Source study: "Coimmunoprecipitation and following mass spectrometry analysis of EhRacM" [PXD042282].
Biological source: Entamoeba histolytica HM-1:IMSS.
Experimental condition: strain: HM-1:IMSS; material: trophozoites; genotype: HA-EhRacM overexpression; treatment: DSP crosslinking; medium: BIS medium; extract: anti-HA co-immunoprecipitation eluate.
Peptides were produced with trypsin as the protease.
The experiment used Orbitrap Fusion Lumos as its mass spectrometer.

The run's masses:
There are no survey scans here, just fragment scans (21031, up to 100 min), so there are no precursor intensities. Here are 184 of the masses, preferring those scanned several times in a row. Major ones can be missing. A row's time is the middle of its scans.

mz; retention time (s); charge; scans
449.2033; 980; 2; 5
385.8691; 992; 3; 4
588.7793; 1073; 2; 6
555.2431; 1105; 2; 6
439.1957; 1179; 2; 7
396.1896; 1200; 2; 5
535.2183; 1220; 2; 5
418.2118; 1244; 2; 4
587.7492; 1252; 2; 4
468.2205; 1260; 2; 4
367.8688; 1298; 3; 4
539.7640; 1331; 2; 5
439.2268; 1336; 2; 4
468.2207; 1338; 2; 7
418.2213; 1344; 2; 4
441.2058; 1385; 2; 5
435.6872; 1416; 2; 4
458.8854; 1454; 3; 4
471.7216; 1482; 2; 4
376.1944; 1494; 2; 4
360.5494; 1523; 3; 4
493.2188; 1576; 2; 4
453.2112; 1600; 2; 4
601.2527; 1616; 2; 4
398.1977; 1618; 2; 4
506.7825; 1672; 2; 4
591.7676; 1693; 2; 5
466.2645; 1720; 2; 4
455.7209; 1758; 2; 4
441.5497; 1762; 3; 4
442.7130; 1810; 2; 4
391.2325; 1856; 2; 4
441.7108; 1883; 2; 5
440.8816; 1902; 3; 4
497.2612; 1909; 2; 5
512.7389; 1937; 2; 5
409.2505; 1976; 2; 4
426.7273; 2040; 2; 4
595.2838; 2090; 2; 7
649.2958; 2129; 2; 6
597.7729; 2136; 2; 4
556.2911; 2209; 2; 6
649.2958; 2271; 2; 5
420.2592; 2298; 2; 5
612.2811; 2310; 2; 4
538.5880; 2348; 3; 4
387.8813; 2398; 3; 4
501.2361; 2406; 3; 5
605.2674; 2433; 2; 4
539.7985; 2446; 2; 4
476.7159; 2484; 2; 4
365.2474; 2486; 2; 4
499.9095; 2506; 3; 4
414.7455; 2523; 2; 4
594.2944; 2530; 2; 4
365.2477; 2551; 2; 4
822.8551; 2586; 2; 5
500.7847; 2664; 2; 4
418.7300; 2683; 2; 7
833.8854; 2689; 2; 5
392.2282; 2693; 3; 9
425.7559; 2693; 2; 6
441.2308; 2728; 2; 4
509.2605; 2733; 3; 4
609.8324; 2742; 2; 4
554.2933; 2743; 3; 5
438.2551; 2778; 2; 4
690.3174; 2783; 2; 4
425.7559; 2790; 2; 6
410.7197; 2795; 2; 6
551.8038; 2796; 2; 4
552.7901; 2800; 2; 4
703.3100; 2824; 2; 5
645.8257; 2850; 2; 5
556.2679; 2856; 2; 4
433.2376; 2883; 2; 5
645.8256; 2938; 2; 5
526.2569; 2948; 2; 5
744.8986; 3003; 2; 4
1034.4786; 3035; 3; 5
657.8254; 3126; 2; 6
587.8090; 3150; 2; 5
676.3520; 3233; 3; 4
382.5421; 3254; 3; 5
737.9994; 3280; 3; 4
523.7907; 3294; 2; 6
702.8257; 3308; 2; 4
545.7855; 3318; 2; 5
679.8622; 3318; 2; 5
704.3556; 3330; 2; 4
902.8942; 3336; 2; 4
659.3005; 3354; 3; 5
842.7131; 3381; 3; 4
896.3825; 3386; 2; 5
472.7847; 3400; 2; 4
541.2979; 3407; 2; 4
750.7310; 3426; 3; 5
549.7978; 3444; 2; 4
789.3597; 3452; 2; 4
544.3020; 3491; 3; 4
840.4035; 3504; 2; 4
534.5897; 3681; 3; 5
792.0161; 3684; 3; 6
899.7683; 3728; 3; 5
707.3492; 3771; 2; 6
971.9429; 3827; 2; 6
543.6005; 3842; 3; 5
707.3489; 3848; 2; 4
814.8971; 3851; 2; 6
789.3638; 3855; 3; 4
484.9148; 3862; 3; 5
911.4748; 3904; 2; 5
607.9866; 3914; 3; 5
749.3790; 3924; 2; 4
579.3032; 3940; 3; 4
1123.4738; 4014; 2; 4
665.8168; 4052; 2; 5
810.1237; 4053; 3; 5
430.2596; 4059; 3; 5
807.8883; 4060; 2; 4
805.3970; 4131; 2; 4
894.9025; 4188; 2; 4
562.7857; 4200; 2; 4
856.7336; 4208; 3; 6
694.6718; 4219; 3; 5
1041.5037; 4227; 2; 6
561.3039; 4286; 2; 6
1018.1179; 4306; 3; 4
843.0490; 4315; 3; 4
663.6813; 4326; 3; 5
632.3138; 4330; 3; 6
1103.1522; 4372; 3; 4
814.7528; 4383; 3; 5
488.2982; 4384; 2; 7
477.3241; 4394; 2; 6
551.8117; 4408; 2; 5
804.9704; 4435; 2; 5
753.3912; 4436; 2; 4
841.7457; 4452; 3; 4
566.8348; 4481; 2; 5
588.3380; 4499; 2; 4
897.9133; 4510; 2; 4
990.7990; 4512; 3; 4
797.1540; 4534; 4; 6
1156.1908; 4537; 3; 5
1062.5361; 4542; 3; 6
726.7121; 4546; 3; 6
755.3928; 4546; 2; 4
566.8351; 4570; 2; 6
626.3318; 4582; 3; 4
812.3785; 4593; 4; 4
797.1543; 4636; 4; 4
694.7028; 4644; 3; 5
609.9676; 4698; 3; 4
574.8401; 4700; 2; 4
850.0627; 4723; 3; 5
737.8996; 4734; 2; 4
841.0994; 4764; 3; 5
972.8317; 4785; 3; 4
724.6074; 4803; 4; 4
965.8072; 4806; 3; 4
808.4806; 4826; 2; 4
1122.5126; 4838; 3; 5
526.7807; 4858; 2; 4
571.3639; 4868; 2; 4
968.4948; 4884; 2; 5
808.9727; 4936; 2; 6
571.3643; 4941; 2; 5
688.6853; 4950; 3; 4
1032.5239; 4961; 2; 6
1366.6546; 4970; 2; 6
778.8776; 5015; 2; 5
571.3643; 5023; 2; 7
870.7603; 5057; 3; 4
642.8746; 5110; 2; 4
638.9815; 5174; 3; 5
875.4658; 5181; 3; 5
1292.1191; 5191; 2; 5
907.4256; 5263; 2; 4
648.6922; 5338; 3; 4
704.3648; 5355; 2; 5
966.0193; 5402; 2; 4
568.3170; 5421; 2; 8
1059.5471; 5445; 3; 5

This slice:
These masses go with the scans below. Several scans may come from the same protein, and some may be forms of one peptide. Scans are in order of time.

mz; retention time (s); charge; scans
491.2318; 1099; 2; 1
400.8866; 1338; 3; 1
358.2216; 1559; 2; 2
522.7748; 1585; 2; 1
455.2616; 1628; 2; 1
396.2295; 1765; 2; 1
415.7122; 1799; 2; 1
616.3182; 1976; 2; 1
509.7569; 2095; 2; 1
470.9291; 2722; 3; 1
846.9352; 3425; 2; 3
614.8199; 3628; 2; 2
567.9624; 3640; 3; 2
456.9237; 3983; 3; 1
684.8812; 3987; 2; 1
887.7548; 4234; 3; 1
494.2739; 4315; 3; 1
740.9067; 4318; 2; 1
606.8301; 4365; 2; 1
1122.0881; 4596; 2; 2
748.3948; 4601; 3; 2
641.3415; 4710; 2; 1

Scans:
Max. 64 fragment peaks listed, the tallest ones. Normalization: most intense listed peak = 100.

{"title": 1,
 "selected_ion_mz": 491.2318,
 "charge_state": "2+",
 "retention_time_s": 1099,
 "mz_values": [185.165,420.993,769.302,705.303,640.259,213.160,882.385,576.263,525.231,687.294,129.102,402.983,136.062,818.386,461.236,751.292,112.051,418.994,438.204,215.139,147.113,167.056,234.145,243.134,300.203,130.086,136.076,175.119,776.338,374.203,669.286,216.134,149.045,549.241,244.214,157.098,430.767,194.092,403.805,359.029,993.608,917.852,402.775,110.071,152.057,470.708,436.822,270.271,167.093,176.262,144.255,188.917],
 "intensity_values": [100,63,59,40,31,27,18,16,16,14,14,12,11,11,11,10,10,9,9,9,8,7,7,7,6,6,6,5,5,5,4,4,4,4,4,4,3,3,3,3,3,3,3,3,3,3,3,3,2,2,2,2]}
Ranking:
  VLEDSGM[+15.9949]SK (firm)
From: Endoplasmic reticulum chaperone BIP (EHI_199590, C4M770)
Annotation: 129.102 -> y1-18 | 130.086 -> y1-17 | 147.113 -> y1 | 185.165 -> a2 | 213.160 -> b2 | 215.139 -> internal-LE-28 | 216.134 -> y2-18 | 234.145 -> y2 | 243.134 -> internal-LE | 374.203 -> y4-64 | 438.204 -> y4 | 461.236 -> y5-64 | 525.231 -> y5 | 576.263 -> y6-64 | 640.259 -> y6 | 705.303 -> y7-64 | 751.292 -> y7-18 | 769.302 -> y7 | 818.386 -> y8-64 | 882.385 -> y8

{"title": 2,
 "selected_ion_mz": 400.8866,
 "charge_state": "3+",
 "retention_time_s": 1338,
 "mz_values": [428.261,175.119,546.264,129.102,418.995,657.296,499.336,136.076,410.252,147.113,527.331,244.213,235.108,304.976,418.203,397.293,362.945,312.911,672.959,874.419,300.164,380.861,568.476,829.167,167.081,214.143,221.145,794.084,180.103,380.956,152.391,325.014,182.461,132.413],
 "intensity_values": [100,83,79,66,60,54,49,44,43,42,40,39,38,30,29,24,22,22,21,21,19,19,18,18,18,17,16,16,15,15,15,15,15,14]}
Ranking:
  RALSVQQQDR (firm)
From: Endoplasmic reticulum chaperone BIP (EHI_199590, C4M770)
Annotation: 175.119 -> y1 | 410.252 -> b4-18 | 418.203 -> y3 | 428.261 -> b4 | 499.336 -> a5 | 527.331 -> b5 | 546.264 -> y4 | 657.296 -> y5-17

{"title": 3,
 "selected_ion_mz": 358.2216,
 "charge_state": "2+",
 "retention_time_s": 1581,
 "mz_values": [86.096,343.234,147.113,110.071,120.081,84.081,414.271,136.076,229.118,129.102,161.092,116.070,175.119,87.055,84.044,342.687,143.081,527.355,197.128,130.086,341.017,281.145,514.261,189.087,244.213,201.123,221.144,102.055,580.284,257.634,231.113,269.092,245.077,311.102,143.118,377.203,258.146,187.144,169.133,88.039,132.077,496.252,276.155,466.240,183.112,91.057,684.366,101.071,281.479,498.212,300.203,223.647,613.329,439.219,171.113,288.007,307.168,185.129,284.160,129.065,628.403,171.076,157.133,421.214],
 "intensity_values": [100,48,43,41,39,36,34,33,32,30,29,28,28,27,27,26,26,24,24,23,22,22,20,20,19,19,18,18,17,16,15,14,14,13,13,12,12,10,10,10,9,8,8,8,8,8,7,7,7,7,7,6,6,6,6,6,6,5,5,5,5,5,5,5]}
Ranking:
  STIAPVK (firm)
From: Endoplasmic reticulum chaperone BIP (EHI_199590, C4M770)
Annotation: 84.081 -> imm. K-17 | 86.096 -> imm. L/I | 129.102 -> y1-18 | 130.086 -> y1-17 | 147.113 -> y1 | 161.092 -> a2 | 171.076 -> b2-18 | 189.087 -> b2 | 284.160 -> b3-18 | 343.234 -> y3 | 414.271 -> y4 | 527.355 -> y5 | 628.403 -> y6
Likely interfering peptide: NQFAVHTEK, charge 3, m/z 358.52; its peaks: 276.155 -> y2 | 377.203 -> y3 | 514.261 -> y4 | 613.329 -> y5 | 684.366 -> y6

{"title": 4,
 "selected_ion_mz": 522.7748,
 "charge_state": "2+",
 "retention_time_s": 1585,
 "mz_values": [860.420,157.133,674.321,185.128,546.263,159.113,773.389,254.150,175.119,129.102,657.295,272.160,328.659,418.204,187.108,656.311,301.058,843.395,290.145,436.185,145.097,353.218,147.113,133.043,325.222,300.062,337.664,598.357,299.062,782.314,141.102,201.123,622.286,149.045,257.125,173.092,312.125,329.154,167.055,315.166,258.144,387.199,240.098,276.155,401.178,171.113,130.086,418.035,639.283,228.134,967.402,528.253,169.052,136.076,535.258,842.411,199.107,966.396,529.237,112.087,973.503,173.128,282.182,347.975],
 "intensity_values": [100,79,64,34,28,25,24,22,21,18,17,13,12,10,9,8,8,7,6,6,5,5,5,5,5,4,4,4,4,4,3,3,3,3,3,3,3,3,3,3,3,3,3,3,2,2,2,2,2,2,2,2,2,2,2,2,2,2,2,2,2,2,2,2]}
Relative to scan 2, the neutral mass is about 156.10 Da lighter. Recurring here: that scan's y1, y3 and y4. Moved by the same mass: scan 2's b4 to 272.160 (b3 here).
Ranking:
  ALSVQQQDR (firm)
From: Endoplasmic reticulum chaperone BIP (EHI_199590, C4M770)
Annotation: 112.087 -> imm. R-17 | 157.133 -> a2 | 159.113 -> internal-SV-28 | 173.128 -> internal-LS-28 | 175.119 -> y1 | 185.128 -> b2 | 187.108 -> internal-SV | 201.123 -> internal-LS | 228.134 -> internal-VQ | 254.150 -> b3-18 | 257.125 -> internal-QQ | 272.160 -> b3 | 290.145 -> y2 | 315.166 -> internal-SVQ | 328.659 -> y5-18(2+) | 329.154 -> y5-17(2+) | 337.664 -> y5(2+) | 353.218 -> b4-18 | 387.199 -> y6(2+) | 401.178 -> y3-17 | 418.204 -> y3 | 528.253 -> y4-18 | 529.237 -> y4-17 | 546.263 -> y4 | 656.311 -> y5-18 | 657.295 -> y5-17 | 674.321 -> y5 | 773.389 -> y6 | 842.411 -> y7-18 | 843.395 -> y7-17 | 860.420 -> y7 | 973.503 -> y8
Likely interfering peptide: ATVKPTPSC[+57.0215]SVC[+57.0215]EK, charge 3, m/z 521.92; its peaks: 147.113 -> y1 | 173.092 -> b2 | 276.155 -> y2 | 436.185 -> y3 | 535.258 -> y4 | 598.357 -> b6 | 622.286 -> y5 | 782.314 -> y6 | 966.396 -> y8

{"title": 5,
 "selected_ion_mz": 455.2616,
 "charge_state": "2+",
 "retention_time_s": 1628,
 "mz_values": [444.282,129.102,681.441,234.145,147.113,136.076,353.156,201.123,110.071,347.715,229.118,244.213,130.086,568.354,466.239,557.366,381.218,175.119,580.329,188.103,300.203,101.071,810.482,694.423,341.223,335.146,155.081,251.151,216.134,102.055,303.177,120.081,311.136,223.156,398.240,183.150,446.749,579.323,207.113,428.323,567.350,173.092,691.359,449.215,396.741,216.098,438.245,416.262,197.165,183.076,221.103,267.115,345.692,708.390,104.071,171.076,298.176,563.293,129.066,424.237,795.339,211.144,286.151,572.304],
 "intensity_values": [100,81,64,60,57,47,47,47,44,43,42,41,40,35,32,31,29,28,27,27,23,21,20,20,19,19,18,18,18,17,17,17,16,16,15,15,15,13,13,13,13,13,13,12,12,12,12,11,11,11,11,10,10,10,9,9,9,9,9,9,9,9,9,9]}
Ranking:
  NTHIPISK (firm)
From: Endoplasmic reticulum chaperone BIP (EHI_199590, C4M770)
Annotation: 110.071 -> imm. H | 129.102 -> y1-18 | 130.086 -> y1-17 | 147.113 -> y1 | 188.103 -> a2 | 216.098 -> b2 | 216.134 -> y2-18 | 234.145 -> y2 | 298.176 -> internal-PIS | 335.146 -> b3-18 | 347.715 -> y6(2+) | 353.156 -> b3 | 398.240 -> y7(2+) | 438.245 -> a4 | 444.282 -> y4 | 446.749 -> prec-17(2+) | 449.215 -> b4-17 | 466.239 -> b4 | 557.366 -> y5 | 563.293 -> b5 | 694.423 -> y6

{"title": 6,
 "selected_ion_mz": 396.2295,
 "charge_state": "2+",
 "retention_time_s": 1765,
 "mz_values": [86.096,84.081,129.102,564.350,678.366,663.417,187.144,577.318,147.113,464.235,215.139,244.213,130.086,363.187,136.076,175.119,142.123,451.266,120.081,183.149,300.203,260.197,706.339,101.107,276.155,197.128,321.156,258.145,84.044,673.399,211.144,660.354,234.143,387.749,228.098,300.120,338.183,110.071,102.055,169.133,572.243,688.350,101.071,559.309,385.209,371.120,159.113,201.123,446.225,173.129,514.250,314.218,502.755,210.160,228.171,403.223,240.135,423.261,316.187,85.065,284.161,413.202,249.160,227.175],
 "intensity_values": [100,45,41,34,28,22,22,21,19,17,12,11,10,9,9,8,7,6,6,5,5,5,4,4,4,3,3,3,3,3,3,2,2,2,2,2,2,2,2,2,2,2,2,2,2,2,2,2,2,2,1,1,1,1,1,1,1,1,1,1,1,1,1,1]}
Ranking:
  ITITSEK (fair)
  LTLTSEK (speculative)
The I/L forms fit the peaks equally well.
From: Endoplasmic reticulum chaperone BIP (EHI_199590, C4M770)
Annotation (best match): 84.044 -> imm. E-18 | 84.081 -> imm. K-17 | 86.096 -> imm. L/I | 101.107 -> imm. K | 102.055 -> imm. E | 129.102 -> y1-18 | 130.086 -> y1-17 | 147.113 -> y1 | 187.144 -> a2 | 197.128 -> b2-18 | 215.139 -> b2 | 258.145 -> y2-18 | 276.155 -> y2 | 316.187 -> internal-TIT | 363.187 -> y3 | 446.225 -> y4-18 | 464.235 -> y4 | 559.309 -> y5-18 | 577.318 -> y5 | 660.354 -> y6-18 | 678.366 -> y6

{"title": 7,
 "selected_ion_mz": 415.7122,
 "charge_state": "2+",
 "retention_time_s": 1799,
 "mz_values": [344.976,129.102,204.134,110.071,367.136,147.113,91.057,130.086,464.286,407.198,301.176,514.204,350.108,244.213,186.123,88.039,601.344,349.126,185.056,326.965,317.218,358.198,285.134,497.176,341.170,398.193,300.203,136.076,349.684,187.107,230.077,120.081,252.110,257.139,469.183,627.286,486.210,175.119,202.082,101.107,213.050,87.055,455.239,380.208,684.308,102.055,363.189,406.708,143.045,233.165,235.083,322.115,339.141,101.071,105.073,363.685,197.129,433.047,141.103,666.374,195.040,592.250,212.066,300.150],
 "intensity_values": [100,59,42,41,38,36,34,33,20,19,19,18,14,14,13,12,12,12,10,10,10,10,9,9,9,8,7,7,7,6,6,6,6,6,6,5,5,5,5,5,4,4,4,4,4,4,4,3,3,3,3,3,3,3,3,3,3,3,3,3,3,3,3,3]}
Ranking:
  DNHFLGK (firm)
From: Endoplasmic reticulum chaperone BIP (EHI_199590, C4M770)
Annotation: 87.055 -> imm. N | 88.039 -> a1 | 101.107 -> imm. K | 110.071 -> imm. H | 120.081 -> imm. F | 129.102 -> y1-18 | 130.086 -> y1-17 | 147.113 -> y1 | 186.123 -> y2-18 | 187.107 -> y2-17 | 202.082 -> a2 | 204.134 -> y2 | 212.066 -> b2-18 | 213.050 -> b2-17 | 230.077 -> b2 | 252.110 -> internal-NH | 257.139 -> internal-HF-28 | 285.134 -> internal-HF | 301.176 -> y5(2+) | 317.218 -> y3 | 339.141 -> a3 | 349.126 -> b3-18 | 349.684 -> y6-17(2+) | 350.108 -> b3-17 | 358.198 -> y6(2+) | 367.136 -> b3 | 406.708 -> prec-18(2+) | 407.198 -> prec-17(2+) | 455.239 -> internal-HFLG | 464.286 -> y4 | 486.210 -> a4 | 497.176 -> b4-17 | 514.204 -> b4 | 601.344 -> y5 | 627.286 -> b5 | 684.308 -> b6

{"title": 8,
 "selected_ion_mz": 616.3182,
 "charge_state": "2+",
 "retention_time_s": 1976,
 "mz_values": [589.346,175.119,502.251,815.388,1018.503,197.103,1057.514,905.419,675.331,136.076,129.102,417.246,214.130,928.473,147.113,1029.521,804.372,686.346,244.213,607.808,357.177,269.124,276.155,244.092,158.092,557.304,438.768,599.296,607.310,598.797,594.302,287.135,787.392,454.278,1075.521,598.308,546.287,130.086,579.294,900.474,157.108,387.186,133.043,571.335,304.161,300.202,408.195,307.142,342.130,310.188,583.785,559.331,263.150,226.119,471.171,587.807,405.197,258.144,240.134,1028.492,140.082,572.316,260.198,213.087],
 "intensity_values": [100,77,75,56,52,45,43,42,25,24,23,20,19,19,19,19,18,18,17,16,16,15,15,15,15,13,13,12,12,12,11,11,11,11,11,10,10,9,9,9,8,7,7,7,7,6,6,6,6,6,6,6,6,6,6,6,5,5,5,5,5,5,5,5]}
Ranking:
  GRLTEEEIER (firm)
From: Endoplasmic reticulum chaperone BIP (EHI_199590, C4M770)
Annotation: 157.108 -> y1-18 | 158.092 -> y1-17 | 175.119 -> y1 | 197.103 -> b2-17 | 214.130 -> b2 | 287.135 -> y2-17 | 304.161 -> y2 | 310.188 -> b3-17 | 408.195 -> b7(2+) | 417.246 -> y3 | 546.287 -> y4 | 557.304 -> b5 | 579.294 -> y9-17(2+) | 587.807 -> y9(2+) | 607.310 -> prec-18(2+) | 607.808 -> prec-17(2+) | 675.331 -> y5 | 686.346 -> b6 | 787.392 -> a7 | 804.372 -> y6 | 815.388 -> b7 | 900.474 -> a8 | 905.419 -> y7 | 928.473 -> b8 | 1018.503 -> y8 | 1029.521 -> a9 | 1057.514 -> b9

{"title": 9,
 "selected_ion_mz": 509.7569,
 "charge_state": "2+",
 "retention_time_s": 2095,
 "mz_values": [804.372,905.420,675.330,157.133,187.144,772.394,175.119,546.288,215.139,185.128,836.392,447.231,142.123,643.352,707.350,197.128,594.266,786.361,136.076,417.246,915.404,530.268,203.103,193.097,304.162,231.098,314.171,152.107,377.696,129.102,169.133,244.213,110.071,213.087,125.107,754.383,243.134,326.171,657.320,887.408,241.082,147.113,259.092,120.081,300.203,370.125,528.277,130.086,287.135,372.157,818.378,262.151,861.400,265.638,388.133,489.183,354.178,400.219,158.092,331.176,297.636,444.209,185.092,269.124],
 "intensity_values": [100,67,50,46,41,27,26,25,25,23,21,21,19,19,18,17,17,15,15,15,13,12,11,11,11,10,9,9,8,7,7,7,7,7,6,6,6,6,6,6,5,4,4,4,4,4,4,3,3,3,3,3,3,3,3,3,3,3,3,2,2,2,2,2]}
Relative to scan 8, the neutral mass is about 213.12 Da lighter. Recurring here: scan 8's y1, y2, y3, y4, y5, y6 and y7.
Ranking:
  LTEEEIER (firm)
From: Endoplasmic reticulum chaperone BIP (EHI_199590, C4M770)
Annotation: 158.092 -> y1-17 | 175.119 -> y1 | 187.144 -> a2 | 197.128 -> b2-18 | 203.103 -> internal-TE-28 | 213.087 -> internal-TE-18 | 215.139 -> b2 | 231.098 -> internal-TE | 241.082 -> internal-EE-18 | 243.134 -> internal-EI | 259.092 -> internal-EE | 287.135 -> y2-17 | 304.162 -> y2 | 326.171 -> b3-18 | 370.125 -> internal-EEE-18 | 388.133 -> internal-EEE | 400.219 -> y3-17 | 417.246 -> y3 | 444.209 -> y7-18(2+) | 489.183 -> internal-TEEE | 528.277 -> y4-18 | 546.288 -> y4 | 657.320 -> y5-18 | 675.330 -> y5 | 786.361 -> y6-18 | 804.372 -> y6 | 887.408 -> y7-18 | 905.420 -> y7

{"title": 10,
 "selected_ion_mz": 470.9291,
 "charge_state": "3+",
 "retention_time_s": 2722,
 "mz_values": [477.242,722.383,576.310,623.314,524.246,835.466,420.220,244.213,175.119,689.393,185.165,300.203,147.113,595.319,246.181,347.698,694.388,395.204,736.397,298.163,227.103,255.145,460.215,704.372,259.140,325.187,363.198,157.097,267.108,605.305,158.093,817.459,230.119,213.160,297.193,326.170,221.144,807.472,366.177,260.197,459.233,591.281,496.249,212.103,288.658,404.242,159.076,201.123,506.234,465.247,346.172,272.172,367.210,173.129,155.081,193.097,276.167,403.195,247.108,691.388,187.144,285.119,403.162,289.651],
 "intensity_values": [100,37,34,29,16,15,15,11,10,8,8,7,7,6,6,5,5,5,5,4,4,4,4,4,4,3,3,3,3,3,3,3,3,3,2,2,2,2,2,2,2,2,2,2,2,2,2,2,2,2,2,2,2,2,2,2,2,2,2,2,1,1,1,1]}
Ranking:
  GSIHEVVLVGGSTR (firm)
From: Endoplasmic reticulum chaperone BIP (EHI_199590, C4M770)
Annotation: 157.097 -> internal-VG | 158.093 -> y1-17 | 173.129 -> internal-SI-28 | 175.119 -> y1 | 185.165 -> internal-VL-28 | 201.123 -> internal-SI | 213.160 -> internal-VL | 230.119 -> y5-18(2+) | 259.140 -> y2-17 | 267.108 -> internal-HE | 276.167 -> y2 | 288.658 -> y6(2+) | 346.172 -> y3-17 | 363.198 -> y3 | 366.177 -> internal-HEV | 367.210 -> a4 | 395.204 -> b4 | 403.195 -> y4-17 | 420.220 -> y4 | 459.233 -> y5-18 | 460.215 -> y5-17 | 465.247 -> prec-17(3+) | 477.242 -> y5 | 496.249 -> a5 | 506.234 -> b5-18 | 524.246 -> b5 | 576.310 -> y6 | 595.319 -> a6 | 605.305 -> b6-18 | 623.314 -> b6 | 689.393 -> y7 | 694.388 -> a7 | 704.372 -> b7-18 | 722.383 -> b7 | 807.472 -> a8 | 817.459 -> b8-18 | 835.466 -> b8

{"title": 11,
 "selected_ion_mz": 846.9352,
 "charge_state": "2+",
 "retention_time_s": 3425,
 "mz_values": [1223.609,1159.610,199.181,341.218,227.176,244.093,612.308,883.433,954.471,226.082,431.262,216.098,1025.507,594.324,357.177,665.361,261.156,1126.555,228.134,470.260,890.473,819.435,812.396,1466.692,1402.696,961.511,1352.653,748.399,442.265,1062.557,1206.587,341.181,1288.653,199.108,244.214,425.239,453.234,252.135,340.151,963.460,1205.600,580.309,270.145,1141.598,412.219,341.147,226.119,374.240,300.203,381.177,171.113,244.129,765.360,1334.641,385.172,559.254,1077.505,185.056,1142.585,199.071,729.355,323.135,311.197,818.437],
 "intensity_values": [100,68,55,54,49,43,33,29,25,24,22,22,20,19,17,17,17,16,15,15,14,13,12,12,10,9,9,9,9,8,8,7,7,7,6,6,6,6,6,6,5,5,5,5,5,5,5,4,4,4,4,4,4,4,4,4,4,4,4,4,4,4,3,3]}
Ranking:
  ILNEPTAAAM[+15.9949]AYGLNK (firm)
From: Endoplasmic reticulum chaperone BIP (EHI_199590, C4M770)
Annotation: 171.113 -> internal-GL | 199.108 -> internal-PT | 199.181 -> a2 | 216.098 -> internal-NE-28 | 226.082 -> internal-NE-18 | 227.176 -> b2 | 228.134 -> internal-LN | 244.093 -> internal-NE | 244.129 -> y2-17 | 252.135 -> internal-PTA-18 | 261.156 -> y2 | 270.145 -> internal-PTA | 323.135 -> internal-NEP-18 | 341.147 -> internal-NEP | 341.181 -> internal-PTAA | 341.218 -> b3 | 357.177 -> internal-LNE | 374.240 -> y3 | 412.219 -> internal-PTAAA | 431.262 -> y4 | 442.265 -> a4 | 453.234 -> b4-17 | 470.260 -> b4 | 559.254 -> internal-PTAAAM[+15.9949] | 580.309 -> y12-64(2+) | 594.324 -> y5 | 612.308 -> y12(2+) | 665.361 -> y6 | 748.399 -> y7-64 | 812.396 -> y7 | 819.435 -> y8-64 | 883.433 -> y8 | 890.473 -> y9-64 | 954.471 -> y9 | 961.511 -> y10-64 | 1025.507 -> y10 | 1062.557 -> y11-64 | 1126.555 -> y11 | 1159.610 -> y12-64 | 1205.600 -> y12-18 | 1206.587 -> y12-17 | 1223.609 -> y12 | 1288.653 -> y13-64 | 1334.641 -> y13-18 | 1352.653 -> y13 | 1402.696 -> y14-64 | 1466.692 -> y14

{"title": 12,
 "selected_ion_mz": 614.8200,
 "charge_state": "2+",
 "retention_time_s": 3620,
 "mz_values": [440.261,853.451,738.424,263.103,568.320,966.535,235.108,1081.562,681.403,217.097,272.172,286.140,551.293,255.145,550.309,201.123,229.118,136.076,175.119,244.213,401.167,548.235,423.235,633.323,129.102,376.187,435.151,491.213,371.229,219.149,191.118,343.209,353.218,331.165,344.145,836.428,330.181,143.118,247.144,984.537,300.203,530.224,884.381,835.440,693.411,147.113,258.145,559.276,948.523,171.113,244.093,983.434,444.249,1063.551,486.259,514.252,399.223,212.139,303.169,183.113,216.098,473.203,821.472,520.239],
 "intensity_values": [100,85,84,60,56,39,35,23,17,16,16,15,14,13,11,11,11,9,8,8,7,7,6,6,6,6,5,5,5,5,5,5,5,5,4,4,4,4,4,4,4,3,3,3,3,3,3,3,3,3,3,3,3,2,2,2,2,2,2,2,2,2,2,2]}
Ranking:
  FDLDGIQPAPR (firm)
From: Endoplasmic reticulum chaperone BIP (EHI_199590, C4M770)
Annotation: 143.118 -> internal-GI-28 | 171.113 -> internal-GI | 175.119 -> y1 | 201.123 -> internal-DL-28 | 229.118 -> internal-DL | 235.108 -> a2 | 255.145 -> y2-17 | 263.103 -> b2 | 272.172 -> y2 | 286.140 -> internal-LDG | 343.209 -> y3 | 344.145 -> internal-DLD | 376.187 -> b3 | 399.223 -> internal-LDGI | 401.167 -> internal-DLDG | 423.235 -> y4-17 | 440.261 -> y4 | 473.203 -> b4-18 | 491.213 -> b4 | 520.239 -> a5 | 530.224 -> b5-18 | 548.235 -> b5 | 551.293 -> y5-17 | 568.320 -> y5 | 681.403 -> y6 | 738.424 -> y7 | 835.440 -> y8-18 | 836.428 -> y8-17 | 853.451 -> y8 | 948.523 -> y9-18 | 966.535 -> y9 | 1063.551 -> y10-18 | 1081.562 -> y10

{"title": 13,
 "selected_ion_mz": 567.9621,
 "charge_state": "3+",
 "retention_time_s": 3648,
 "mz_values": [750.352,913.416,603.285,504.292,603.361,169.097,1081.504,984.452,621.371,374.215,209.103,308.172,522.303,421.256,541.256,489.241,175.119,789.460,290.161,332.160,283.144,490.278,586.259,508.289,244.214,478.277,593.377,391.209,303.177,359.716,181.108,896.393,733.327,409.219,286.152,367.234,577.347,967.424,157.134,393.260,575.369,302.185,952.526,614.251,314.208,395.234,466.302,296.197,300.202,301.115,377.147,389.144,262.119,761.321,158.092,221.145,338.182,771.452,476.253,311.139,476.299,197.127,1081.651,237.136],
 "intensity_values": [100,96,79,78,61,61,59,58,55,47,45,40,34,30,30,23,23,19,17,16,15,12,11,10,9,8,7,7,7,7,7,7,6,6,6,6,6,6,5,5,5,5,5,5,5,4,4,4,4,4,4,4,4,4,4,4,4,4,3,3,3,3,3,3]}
Ranking:
  HAVITVPAYFNDAQR (firm)
From: Endoplasmic reticulum chaperone BIP (EHI_199590, C4M770)
Annotation: 158.092 -> y1-17 | 169.097 -> internal-PA | 175.119 -> y1 | 181.108 -> a2 | 197.127 -> internal-VP | 209.103 -> b2 | 262.119 -> internal-FN | 283.144 -> internal-YF-28 | 286.152 -> y2-17 | 290.161 -> b3-18 | 296.197 -> internal-VIT-18 | 301.115 -> internal-NDA | 302.185 -> b6-18(2+) | 303.177 -> y2 | 308.172 -> b3 | 311.139 -> internal-YF | 314.208 -> internal-VIT | 332.160 -> internal-PAY | 359.716 -> b7(2+) | 374.215 -> y3 | 377.147 -> internal-FND | 393.260 -> a4 | 395.234 -> b8(2+) | 421.256 -> b4 | 489.241 -> y4 | 504.292 -> b5-18 | 522.303 -> b5 | 541.256 -> y9(2+) | 586.259 -> y5-17 | 593.377 -> a6 | 603.285 -> y5 | 603.361 -> b6-18 | 621.371 -> b6 | 733.327 -> y6-17 | 750.352 -> y6 | 771.452 -> b8-18 | 789.460 -> b8 | 896.393 -> y7-17 | 913.416 -> y7 | 952.526 -> b9 | 967.424 -> y8-17 | 984.452 -> y8 | 1081.504 -> y9

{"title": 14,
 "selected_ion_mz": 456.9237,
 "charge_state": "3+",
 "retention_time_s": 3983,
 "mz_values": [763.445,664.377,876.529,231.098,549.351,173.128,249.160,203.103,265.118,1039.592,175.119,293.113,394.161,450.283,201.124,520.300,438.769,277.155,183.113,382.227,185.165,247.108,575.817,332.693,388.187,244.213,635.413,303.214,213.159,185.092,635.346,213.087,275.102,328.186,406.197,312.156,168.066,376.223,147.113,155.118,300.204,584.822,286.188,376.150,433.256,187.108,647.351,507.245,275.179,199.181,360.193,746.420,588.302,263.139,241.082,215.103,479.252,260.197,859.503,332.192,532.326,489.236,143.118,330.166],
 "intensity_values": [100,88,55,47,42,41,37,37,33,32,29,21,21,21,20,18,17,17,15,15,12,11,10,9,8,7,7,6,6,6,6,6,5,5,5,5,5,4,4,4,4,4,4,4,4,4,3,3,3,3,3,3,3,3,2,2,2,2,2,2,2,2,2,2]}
Ranking:
  VTEYLVDVFKR (firm)
From: Endoplasmic reticulum chaperone BIP (EHI_199590, C4M770)
Annotation: 173.128 -> a2 | 175.119 -> y1 | 183.113 -> b2-18 | 185.165 -> internal-LV-28 | 187.108 -> internal-VD-28 | 201.124 -> b2 | 203.103 -> internal-TE-28 | 213.087 -> internal-TE-18 | 213.159 -> internal-LV | 215.103 -> internal-VD | 231.098 -> internal-TE | 249.160 -> internal-YL-28 | 265.118 -> internal-EY-28 | 275.102 -> internal-EY-18 | 275.179 -> y4(2+) | 277.155 -> internal-YL | 286.188 -> y2-17 | 293.113 -> internal-EY | 303.214 -> y2 | 312.156 -> b3-18 | 328.186 -> internal-LVD | 330.166 -> b3 | 332.693 -> y5(2+) | 376.150 -> internal-TEY-18 | 376.223 -> internal-YLV | 382.227 -> y6(2+) | 388.187 -> internal-EYL-18 | 394.161 -> internal-TEY | 406.197 -> internal-EYL | 433.256 -> y3-17 | 438.769 -> y7(2+) | 450.283 -> y3 | 507.245 -> internal-TEYL | 520.300 -> y8(2+) | 532.326 -> y4-17 | 549.351 -> y4 | 575.817 -> y9-18(2+) | 584.822 -> y9(2+) | 588.302 -> b5-18 | 635.346 -> y10(2+) | 647.351 -> y5-17 | 664.377 -> y5 | 746.420 -> y6-17 | 763.445 -> y6 | 859.503 -> y7-17 | 876.529 -> y7 | 1039.592 -> y8

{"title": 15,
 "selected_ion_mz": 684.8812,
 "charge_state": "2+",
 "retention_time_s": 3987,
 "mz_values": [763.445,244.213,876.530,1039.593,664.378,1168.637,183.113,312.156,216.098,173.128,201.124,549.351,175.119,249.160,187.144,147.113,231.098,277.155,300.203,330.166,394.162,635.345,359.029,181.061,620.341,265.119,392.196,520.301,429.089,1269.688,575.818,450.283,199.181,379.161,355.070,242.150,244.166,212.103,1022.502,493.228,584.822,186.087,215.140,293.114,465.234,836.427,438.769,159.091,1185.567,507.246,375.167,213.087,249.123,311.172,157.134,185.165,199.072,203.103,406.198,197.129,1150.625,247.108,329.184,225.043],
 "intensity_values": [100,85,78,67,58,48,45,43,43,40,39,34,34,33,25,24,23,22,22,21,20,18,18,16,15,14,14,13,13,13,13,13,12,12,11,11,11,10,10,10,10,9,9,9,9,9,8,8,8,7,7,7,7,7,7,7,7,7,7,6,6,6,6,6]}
Same neutral mass as scan 14, at another charge and at about the same time. Recurring here: that scan's y5, y6, y7, y7(2+), y8, y8(2+), y9(2+) and y10(2+).
Ranking:
  VTEYLVDVFKR (firm)
From: Endoplasmic reticulum chaperone BIP (EHI_199590, C4M770)
Annotation: 173.128 -> a2 | 175.119 -> y1 | 183.113 -> b2-18 | 201.124 -> b2 | 203.103 -> internal-TE-28 | 213.087 -> internal-TE-18 | 231.098 -> internal-TE | 249.160 -> internal-YL-28 | 265.119 -> internal-EY-28 | 277.155 -> internal-YL | 293.114 -> internal-EY | 312.156 -> b3-18 | 330.166 -> b3 | 394.162 -> internal-TEY | 406.198 -> internal-EYL | 438.769 -> y7(2+) | 450.283 -> y3 | 465.234 -> a4 | 493.228 -> b4 | 507.246 -> internal-TEYL | 520.301 -> y8(2+) | 549.351 -> y4 | 575.818 -> y9-18(2+) | 584.822 -> y9(2+) | 635.345 -> y10(2+) | 664.378 -> y5 | 763.445 -> y6 | 876.530 -> y7 | 1039.593 -> y8 | 1150.625 -> y9-18 | 1168.637 -> y9 | 1269.688 -> y10

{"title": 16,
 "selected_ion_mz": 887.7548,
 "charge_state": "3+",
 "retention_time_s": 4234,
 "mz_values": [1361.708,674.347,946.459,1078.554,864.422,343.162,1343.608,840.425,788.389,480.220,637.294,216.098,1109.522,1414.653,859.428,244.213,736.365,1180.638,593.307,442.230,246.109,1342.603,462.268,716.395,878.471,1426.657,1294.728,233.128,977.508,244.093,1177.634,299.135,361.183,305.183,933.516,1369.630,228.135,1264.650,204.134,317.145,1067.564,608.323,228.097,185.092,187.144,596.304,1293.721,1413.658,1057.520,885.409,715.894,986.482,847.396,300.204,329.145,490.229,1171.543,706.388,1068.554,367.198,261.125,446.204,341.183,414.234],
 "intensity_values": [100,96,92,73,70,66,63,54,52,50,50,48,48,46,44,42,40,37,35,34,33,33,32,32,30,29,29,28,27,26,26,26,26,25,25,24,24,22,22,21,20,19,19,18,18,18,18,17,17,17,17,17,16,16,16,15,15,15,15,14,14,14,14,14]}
Ranking:
  SQTFSTYQDNQPSVTIQVFEGER (firm)
From: Endoplasmic reticulum chaperone BIP (EHI_199590, C4M770)
Annotation: 216.098 -> b2 | 299.135 -> b3-18 | 317.145 -> b3 | 361.183 -> y3 | 446.204 -> b4-18 | 490.229 -> y4 | 637.294 -> y5 | 736.365 -> y6 | 847.396 -> y7-17 | 864.422 -> y7 | 977.508 -> y8 | 1078.554 -> y9 | 1264.650 -> y11 | 1361.708 -> y12

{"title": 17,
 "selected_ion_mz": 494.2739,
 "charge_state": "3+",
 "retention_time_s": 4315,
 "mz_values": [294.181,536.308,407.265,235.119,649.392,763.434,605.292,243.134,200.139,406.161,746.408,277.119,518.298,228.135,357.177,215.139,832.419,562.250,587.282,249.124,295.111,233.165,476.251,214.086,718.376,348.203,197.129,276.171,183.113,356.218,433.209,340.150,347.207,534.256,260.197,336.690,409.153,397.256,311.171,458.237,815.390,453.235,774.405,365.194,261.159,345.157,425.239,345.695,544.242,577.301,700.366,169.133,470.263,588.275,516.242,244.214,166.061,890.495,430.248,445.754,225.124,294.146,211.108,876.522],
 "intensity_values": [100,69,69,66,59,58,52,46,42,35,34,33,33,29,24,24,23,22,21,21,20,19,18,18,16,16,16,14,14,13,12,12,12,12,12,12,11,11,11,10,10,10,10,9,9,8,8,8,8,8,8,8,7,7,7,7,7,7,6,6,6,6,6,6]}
Ranking:
  AKFEELNLELFK (firm)
From: Endoplasmic reticulum chaperone BIP (EHI_199590, C4M770)
Annotation: 183.113 -> b2-17 | 200.139 -> b2 | 215.139 -> internal-EL-28 | 225.124 -> internal-EL-18 | 228.135 -> internal-LN | 233.165 -> internal-LF-28 | 243.134 -> internal-EL | 249.124 -> internal-FE-28 | 261.159 -> internal-LF | 276.171 -> y2-18 | 277.119 -> internal-FE | 294.146 -> b5-18(2+) | 294.181 -> y2 | 347.207 -> b3 | 356.218 -> internal-LEL | 357.177 -> internal-ELN | 406.161 -> internal-FEE | 407.265 -> y3 | 430.248 -> y7-17(2+) | 458.237 -> b4-18 | 470.263 -> internal-ELNL | 476.251 -> b4 | 518.298 -> y4-18 | 534.256 -> internal-KFEE | 536.308 -> y4 | 577.301 -> a5 | 587.282 -> b5-18 | 605.292 -> b5 | 649.392 -> y5 | 700.366 -> b6-18 | 718.376 -> b6 | 746.408 -> y6-17 | 763.434 -> y6 | 815.390 -> b7-17 | 832.419 -> b7 | 876.522 -> y7

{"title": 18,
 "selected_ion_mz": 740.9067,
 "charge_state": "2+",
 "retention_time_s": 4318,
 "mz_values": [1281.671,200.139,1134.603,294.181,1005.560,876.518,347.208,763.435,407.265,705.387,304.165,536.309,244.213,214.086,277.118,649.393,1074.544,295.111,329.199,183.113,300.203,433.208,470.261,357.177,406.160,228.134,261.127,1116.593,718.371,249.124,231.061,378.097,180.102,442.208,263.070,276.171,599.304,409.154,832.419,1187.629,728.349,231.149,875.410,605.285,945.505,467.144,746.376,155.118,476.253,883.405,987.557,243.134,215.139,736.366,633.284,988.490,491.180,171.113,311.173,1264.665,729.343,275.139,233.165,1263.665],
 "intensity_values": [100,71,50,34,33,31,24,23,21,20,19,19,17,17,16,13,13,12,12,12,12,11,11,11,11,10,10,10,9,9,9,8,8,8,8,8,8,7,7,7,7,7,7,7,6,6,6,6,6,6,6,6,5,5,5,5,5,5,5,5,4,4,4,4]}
The same neutral mass as scan 17, in a different charge state and at about the same time. Recurring here: that scan's b6, b7, y2, y3, y4, y5, y6 and y7.
Ranking:
  AKFEELNLELFK (firm)
From: Endoplasmic reticulum chaperone BIP (EHI_199590, C4M770)
Annotation: 183.113 -> b2-17 | 200.139 -> b2 | 215.139 -> internal-EL-28 | 228.134 -> internal-LN | 243.134 -> internal-EL | 249.124 -> internal-FE-28 | 276.171 -> y2-18 | 277.118 -> internal-FE | 294.181 -> y2 | 329.199 -> b3-18 | 347.208 -> b3 | 357.177 -> internal-ELN | 406.160 -> internal-FEE | 407.265 -> y3 | 470.261 -> internal-ELNL | 476.253 -> b4 | 536.309 -> y4 | 649.393 -> y5 | 705.387 -> y11(2+) | 718.371 -> b6 | 763.435 -> y6 | 832.419 -> b7 | 876.518 -> y7 | 945.505 -> b8 | 987.557 -> y8-18 | 1005.560 -> y8 | 1074.544 -> b9 | 1116.593 -> y9-18 | 1134.603 -> y9 | 1187.629 -> b10 | 1263.665 -> y10-18 | 1264.665 -> y10-18 13C | 1281.671 -> y10

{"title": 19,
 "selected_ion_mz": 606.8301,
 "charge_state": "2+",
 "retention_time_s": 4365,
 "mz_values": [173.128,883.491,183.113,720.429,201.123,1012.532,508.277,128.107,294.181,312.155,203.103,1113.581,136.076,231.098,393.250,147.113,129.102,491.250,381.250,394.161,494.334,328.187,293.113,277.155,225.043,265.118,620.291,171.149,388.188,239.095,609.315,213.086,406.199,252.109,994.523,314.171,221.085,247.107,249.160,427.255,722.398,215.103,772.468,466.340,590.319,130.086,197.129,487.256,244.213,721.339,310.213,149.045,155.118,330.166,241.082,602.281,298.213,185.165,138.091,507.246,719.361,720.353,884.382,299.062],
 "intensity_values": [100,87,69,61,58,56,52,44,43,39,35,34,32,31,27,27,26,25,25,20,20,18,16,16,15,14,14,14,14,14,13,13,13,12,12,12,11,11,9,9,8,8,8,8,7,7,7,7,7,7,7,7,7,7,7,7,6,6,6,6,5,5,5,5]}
Against scan 15, the neutral mass is about 156.10 Da lighter. Recurring here: scan 15's b2 and b3. Shifted by that mass: that scan's y3 to 294.181 (y2 here), y4 to 393.250 (y3 here), y5 to 508.277 (y4 here), y7 to 720.429 (y6 here), y8 to 883.491 (y7 here).
Ranking:
  VTEYLVDVFK (firm)
From: Endoplasmic reticulum chaperone BIP (EHI_199590, C4M770)
Annotation: 129.102 -> y1-18 | 130.086 -> y1-17 | 136.076 -> imm. Y | 147.113 -> y1 | 173.128 -> a2 | 183.113 -> b2-18 | 201.123 -> b2 | 203.103 -> internal-TE-28 | 213.086 -> internal-TE-18 | 215.103 -> internal-VD | 231.098 -> internal-TE | 265.118 -> internal-EY-28 | 277.155 -> y2-17 | 293.113 -> internal-EY | 294.181 -> y2 | 312.155 -> b3-18 | 314.171 -> internal-VDV | 328.187 -> internal-LVD | 330.166 -> b3 | 388.188 -> internal-EYL-18 | 393.250 -> y3 | 394.161 -> internal-TEY | 406.199 -> internal-EYL | 427.255 -> internal-LVDV | 491.250 -> y4-17 | 507.246 -> internal-TEYL | 508.277 -> y4 | 590.319 -> y5-17 | 720.429 -> y6 | 883.491 -> y7 | 994.523 -> y8-18 | 1012.532 -> y8 | 1113.581 -> y9

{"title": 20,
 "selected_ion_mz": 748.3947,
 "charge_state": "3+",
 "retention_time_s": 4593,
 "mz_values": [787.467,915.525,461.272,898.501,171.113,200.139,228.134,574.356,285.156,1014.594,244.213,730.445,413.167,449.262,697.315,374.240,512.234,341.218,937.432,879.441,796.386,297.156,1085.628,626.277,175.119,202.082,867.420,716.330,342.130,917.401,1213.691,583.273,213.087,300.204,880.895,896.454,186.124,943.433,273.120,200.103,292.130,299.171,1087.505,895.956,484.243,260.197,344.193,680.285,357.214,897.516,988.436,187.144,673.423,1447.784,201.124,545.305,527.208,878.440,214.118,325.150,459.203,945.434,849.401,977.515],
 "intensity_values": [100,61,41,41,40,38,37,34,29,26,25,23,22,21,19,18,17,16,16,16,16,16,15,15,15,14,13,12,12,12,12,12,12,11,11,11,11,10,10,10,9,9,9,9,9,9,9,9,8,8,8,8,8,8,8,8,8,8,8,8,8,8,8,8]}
Ranking:
  GINPDEAVAYGAAVQGGVLSNIK (firm)
From: Endoplasmic reticulum chaperone BIP (EHI_199590, C4M770)
Annotation: 171.113 -> b2 | 200.103 -> internal-GAA | 200.139 -> internal-IN-28 | 201.124 -> internal-LS | 202.082 -> internal-SN | 213.087 -> internal-PD | 214.118 -> internal-GGV | 228.134 -> internal-IN | 260.197 -> y2 | 285.156 -> b3 | 292.130 -> internal-AYG | 299.171 -> internal-AVQ | 342.130 -> internal-PDE | 357.214 -> y3-17 | 374.240 -> y3 | 413.167 -> internal-PDEA | 449.262 -> y9-18(2+) | 461.272 -> y4 | 512.234 -> internal-PDEAV | 574.356 -> y5 | 583.273 -> internal-PDEAVA | 626.277 -> b6 | 673.423 -> y6 | 680.285 -> b7-17 | 697.315 -> b7 | 730.445 -> y7 | 787.467 -> y8 | 796.386 -> b8 | 867.420 -> b9 | 897.516 -> y9-18 | 898.501 -> y9-17 | 915.525 -> y9 | 1014.594 -> y10 | 1085.628 -> y11 | 1087.505 -> b11 | 1213.691 -> y13 | 1447.784 -> y15

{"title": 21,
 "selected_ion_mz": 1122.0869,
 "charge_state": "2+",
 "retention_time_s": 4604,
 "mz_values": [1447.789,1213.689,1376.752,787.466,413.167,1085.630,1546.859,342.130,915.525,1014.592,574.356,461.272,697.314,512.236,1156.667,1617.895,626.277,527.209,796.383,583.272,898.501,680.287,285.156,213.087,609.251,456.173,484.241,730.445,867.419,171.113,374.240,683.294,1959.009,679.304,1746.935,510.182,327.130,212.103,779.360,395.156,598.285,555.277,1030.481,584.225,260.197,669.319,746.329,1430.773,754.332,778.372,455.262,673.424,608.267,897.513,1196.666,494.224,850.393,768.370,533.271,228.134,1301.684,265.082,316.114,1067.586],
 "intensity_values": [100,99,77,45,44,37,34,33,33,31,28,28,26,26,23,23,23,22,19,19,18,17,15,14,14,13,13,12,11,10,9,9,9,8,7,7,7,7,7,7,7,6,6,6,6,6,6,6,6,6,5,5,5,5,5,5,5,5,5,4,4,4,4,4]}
Same neutral mass as scan 20, at another charge and at about the same time. Recurring here: that scan's y6, y7, y8, y9, y10, y11, y13 and y15.
Ranking:
  GINPDEAVAYGAAVQGGVLSNIK (firm)
From: Endoplasmic reticulum chaperone BIP (EHI_199590, C4M770)
Annotation: 171.113 -> b2 | 212.103 -> internal-NP | 213.087 -> internal-PD | 228.134 -> internal-IN | 260.197 -> y2 | 285.156 -> b3 | 316.114 -> internal-DEA | 327.130 -> internal-NPD | 342.130 -> internal-PDE | 374.240 -> y3 | 413.167 -> internal-PDEA | 456.173 -> internal-NPDE | 461.272 -> y4 | 512.236 -> internal-PDEAV | 574.356 -> y5 | 583.272 -> internal-PDEAVA | 598.285 -> a6 | 608.267 -> b6-18 | 609.251 -> b6-17 | 626.277 -> b6 | 669.319 -> a7 | 673.424 -> y6 | 679.304 -> b7-18 | 680.287 -> b7-17 | 697.314 -> b7 | 730.445 -> y7 | 778.372 -> b8-18 | 779.360 -> b8-17 | 787.466 -> y8 | 796.383 -> b8 | 850.393 -> b9-17 | 867.419 -> b9 | 897.513 -> y9-18 | 898.501 -> y9-17 | 915.525 -> y9 | 1014.592 -> y10 | 1030.481 -> b10 | 1085.630 -> y11 | 1156.667 -> y12 | 1196.666 -> y13-17 | 1213.689 -> y13 | 1376.752 -> y14 | 1430.773 -> y15-17 | 1447.789 -> y15 | 1546.859 -> y16 | 1617.895 -> y17 | 1746.935 -> y18 | 1959.009 -> y20

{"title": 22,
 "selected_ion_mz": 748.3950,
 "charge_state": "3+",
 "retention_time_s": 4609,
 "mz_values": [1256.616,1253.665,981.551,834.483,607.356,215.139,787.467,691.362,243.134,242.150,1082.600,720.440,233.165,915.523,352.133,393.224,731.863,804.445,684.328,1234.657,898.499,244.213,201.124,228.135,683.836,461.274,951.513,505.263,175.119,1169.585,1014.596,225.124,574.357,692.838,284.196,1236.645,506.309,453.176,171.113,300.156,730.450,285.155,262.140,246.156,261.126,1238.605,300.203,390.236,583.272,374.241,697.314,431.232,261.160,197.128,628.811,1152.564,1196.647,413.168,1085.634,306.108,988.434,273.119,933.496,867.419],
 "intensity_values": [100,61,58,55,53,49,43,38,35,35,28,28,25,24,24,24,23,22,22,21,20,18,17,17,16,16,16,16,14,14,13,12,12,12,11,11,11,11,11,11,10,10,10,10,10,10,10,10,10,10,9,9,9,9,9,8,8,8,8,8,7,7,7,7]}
The same precursor as scan 20 and at about the same time. Shared peaks include scan 20's y3, y4, y5, y7, y8, y9, y10 and y11.
Ranking:
  GINPDEAVAYGAAVQGGVLSNIK (firm)
From: Endoplasmic reticulum chaperone BIP (EHI_199590, C4M770)
Annotation: 171.113 -> b2 | 242.150 -> internal-AVA | 285.155 -> b3 | 300.156 -> internal-EAV | 374.241 -> y3 | 413.168 -> internal-PDEA | 461.274 -> y4 | 574.357 -> y5 | 583.272 -> internal-PDEAVA | 607.356 -> y13(2+) | 697.314 -> b7 | 730.450 -> y7 | 787.467 -> y8 | 867.419 -> b9 | 898.499 -> y9-17 | 915.523 -> y9 | 1014.596 -> y10 | 1085.634 -> y11 | 1196.647 -> y13-17

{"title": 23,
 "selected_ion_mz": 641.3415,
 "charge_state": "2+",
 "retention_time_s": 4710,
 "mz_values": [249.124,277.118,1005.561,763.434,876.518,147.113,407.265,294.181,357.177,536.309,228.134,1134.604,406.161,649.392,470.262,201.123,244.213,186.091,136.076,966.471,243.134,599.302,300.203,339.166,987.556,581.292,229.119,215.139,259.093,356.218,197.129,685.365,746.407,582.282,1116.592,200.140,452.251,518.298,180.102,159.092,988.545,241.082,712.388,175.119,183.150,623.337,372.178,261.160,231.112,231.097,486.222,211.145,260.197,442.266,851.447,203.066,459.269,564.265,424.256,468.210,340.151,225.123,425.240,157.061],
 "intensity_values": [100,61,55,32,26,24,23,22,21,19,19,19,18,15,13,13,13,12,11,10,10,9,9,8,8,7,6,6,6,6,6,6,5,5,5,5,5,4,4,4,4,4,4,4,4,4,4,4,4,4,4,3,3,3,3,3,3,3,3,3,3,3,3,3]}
Against scan 18, this peptide measures about 199.13 Da lighter. Recurring here: scan 18's y2, y3, y4, y5, y6, y7, y8 and y9. Shifted by that mass: that scan's b4 to 277.118 (b2 here).
Ranking:
  FEELNLELFK (firm)
From: Endoplasmic reticulum chaperone BIP (EHI_199590, C4M770)
Annotation: 147.113 -> y1 | 200.140 -> internal-LN-28 | 215.139 -> internal-EL-28 | 225.123 -> internal-EL-18 | 228.134 -> internal-LN | 231.097 -> internal-EE-28 | 241.082 -> internal-EE-18 | 243.134 -> internal-EL | 249.124 -> a2 | 259.093 -> internal-EE | 261.160 -> internal-LF | 277.118 -> b2 | 294.181 -> y2 | 339.166 -> internal-ELN-18 | 356.218 -> internal-LEL | 357.177 -> internal-ELN | 372.178 -> internal-EEL | 406.161 -> b3 | 407.265 -> y3 | 470.262 -> internal-ELNL | 486.222 -> internal-EELN | 518.298 -> y4-18 | 536.309 -> y4 | 649.392 -> y5 | 746.407 -> y6-17 | 763.434 -> y6 | 876.518 -> y7 | 987.556 -> y8-18 | 1005.561 -> y8 | 1116.592 -> y9-18 | 1134.604 -> y9

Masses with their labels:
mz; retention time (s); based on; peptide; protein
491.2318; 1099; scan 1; VLEDSGM[+15.9949]SK; Endoplasmic reticulum chaperone BIP (C4M770)
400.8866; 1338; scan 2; RALSVQQQDR; Endoplasmic reticulum chaperone BIP (C4M770)
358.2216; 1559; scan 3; STIAPVK; Endoplasmic reticulum chaperone BIP (C4M770)
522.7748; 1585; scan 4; ALSVQQQDR; Endoplasmic reticulum chaperone BIP (C4M770)
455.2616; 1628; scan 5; NTHIPISK; Endoplasmic reticulum chaperone BIP (C4M770)
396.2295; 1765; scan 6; ITITSEK (I or L uncertain); Endoplasmic reticulum chaperone BIP (C4M770)
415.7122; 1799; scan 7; DNHFLGK; Endoplasmic reticulum chaperone BIP (C4M770)
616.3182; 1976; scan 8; GRLTEEEIER; Endoplasmic reticulum chaperone BIP (C4M770)
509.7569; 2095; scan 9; LTEEEIER; Endoplasmic reticulum chaperone BIP (C4M770)
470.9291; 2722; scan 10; GSIHEVVLVGGSTR; Endoplasmic reticulum chaperone BIP (C4M770)
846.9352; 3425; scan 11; ILNEPTAAAM[+15.9949]AYGLNK; Endoplasmic reticulum chaperone BIP (C4M770)
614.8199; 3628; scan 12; FDLDGIQPAPR; Endoplasmic reticulum chaperone BIP (C4M770)
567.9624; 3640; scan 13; HAVITVPAYFNDAQR; Endoplasmic reticulum chaperone BIP (C4M770)
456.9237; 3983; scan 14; VTEYLVDVFKR; Endoplasmic reticulum chaperone BIP (C4M770)
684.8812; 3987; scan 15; VTEYLVDVFKR; Endoplasmic reticulum chaperone BIP (C4M770)
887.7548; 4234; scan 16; SQTFSTYQDNQPSVTIQVFEGER; Endoplasmic reticulum chaperone BIP (C4M770)
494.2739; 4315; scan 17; AKFEELNLELFK; Endoplasmic reticulum chaperone BIP (C4M770)
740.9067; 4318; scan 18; AKFEELNLELFK; Endoplasmic reticulum chaperone BIP (C4M770)
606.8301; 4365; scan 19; VTEYLVDVFK; Endoplasmic reticulum chaperone BIP (C4M770)
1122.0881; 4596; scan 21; GINPDEAVAYGAAVQGGVLSNIK; Endoplasmic reticulum chaperone BIP (C4M770)
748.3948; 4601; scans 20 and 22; GINPDEAVAYGAAVQGGVLSNIK; Endoplasmic reticulum chaperone BIP (C4M770)
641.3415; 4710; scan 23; FEELNLELFK; Endoplasmic reticulum chaperone BIP (C4M770)

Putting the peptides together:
- Scans 1, 2, 3, 4, 5, 6, 7, 8, 9, 10, 11, 12, 13, 14, 15, 16, 17, 18, 19, 20, 21, 22 and 23: 19 peptides of Endoplasmic reticulum chaperone BIP (EHI_199590, C4M770). These scans cover residues 166-180, 197-212, 261-271, 296-305, 324-342, 344-366, 386-408, 439-469, 474-491 and 523-539 of its 661 residues.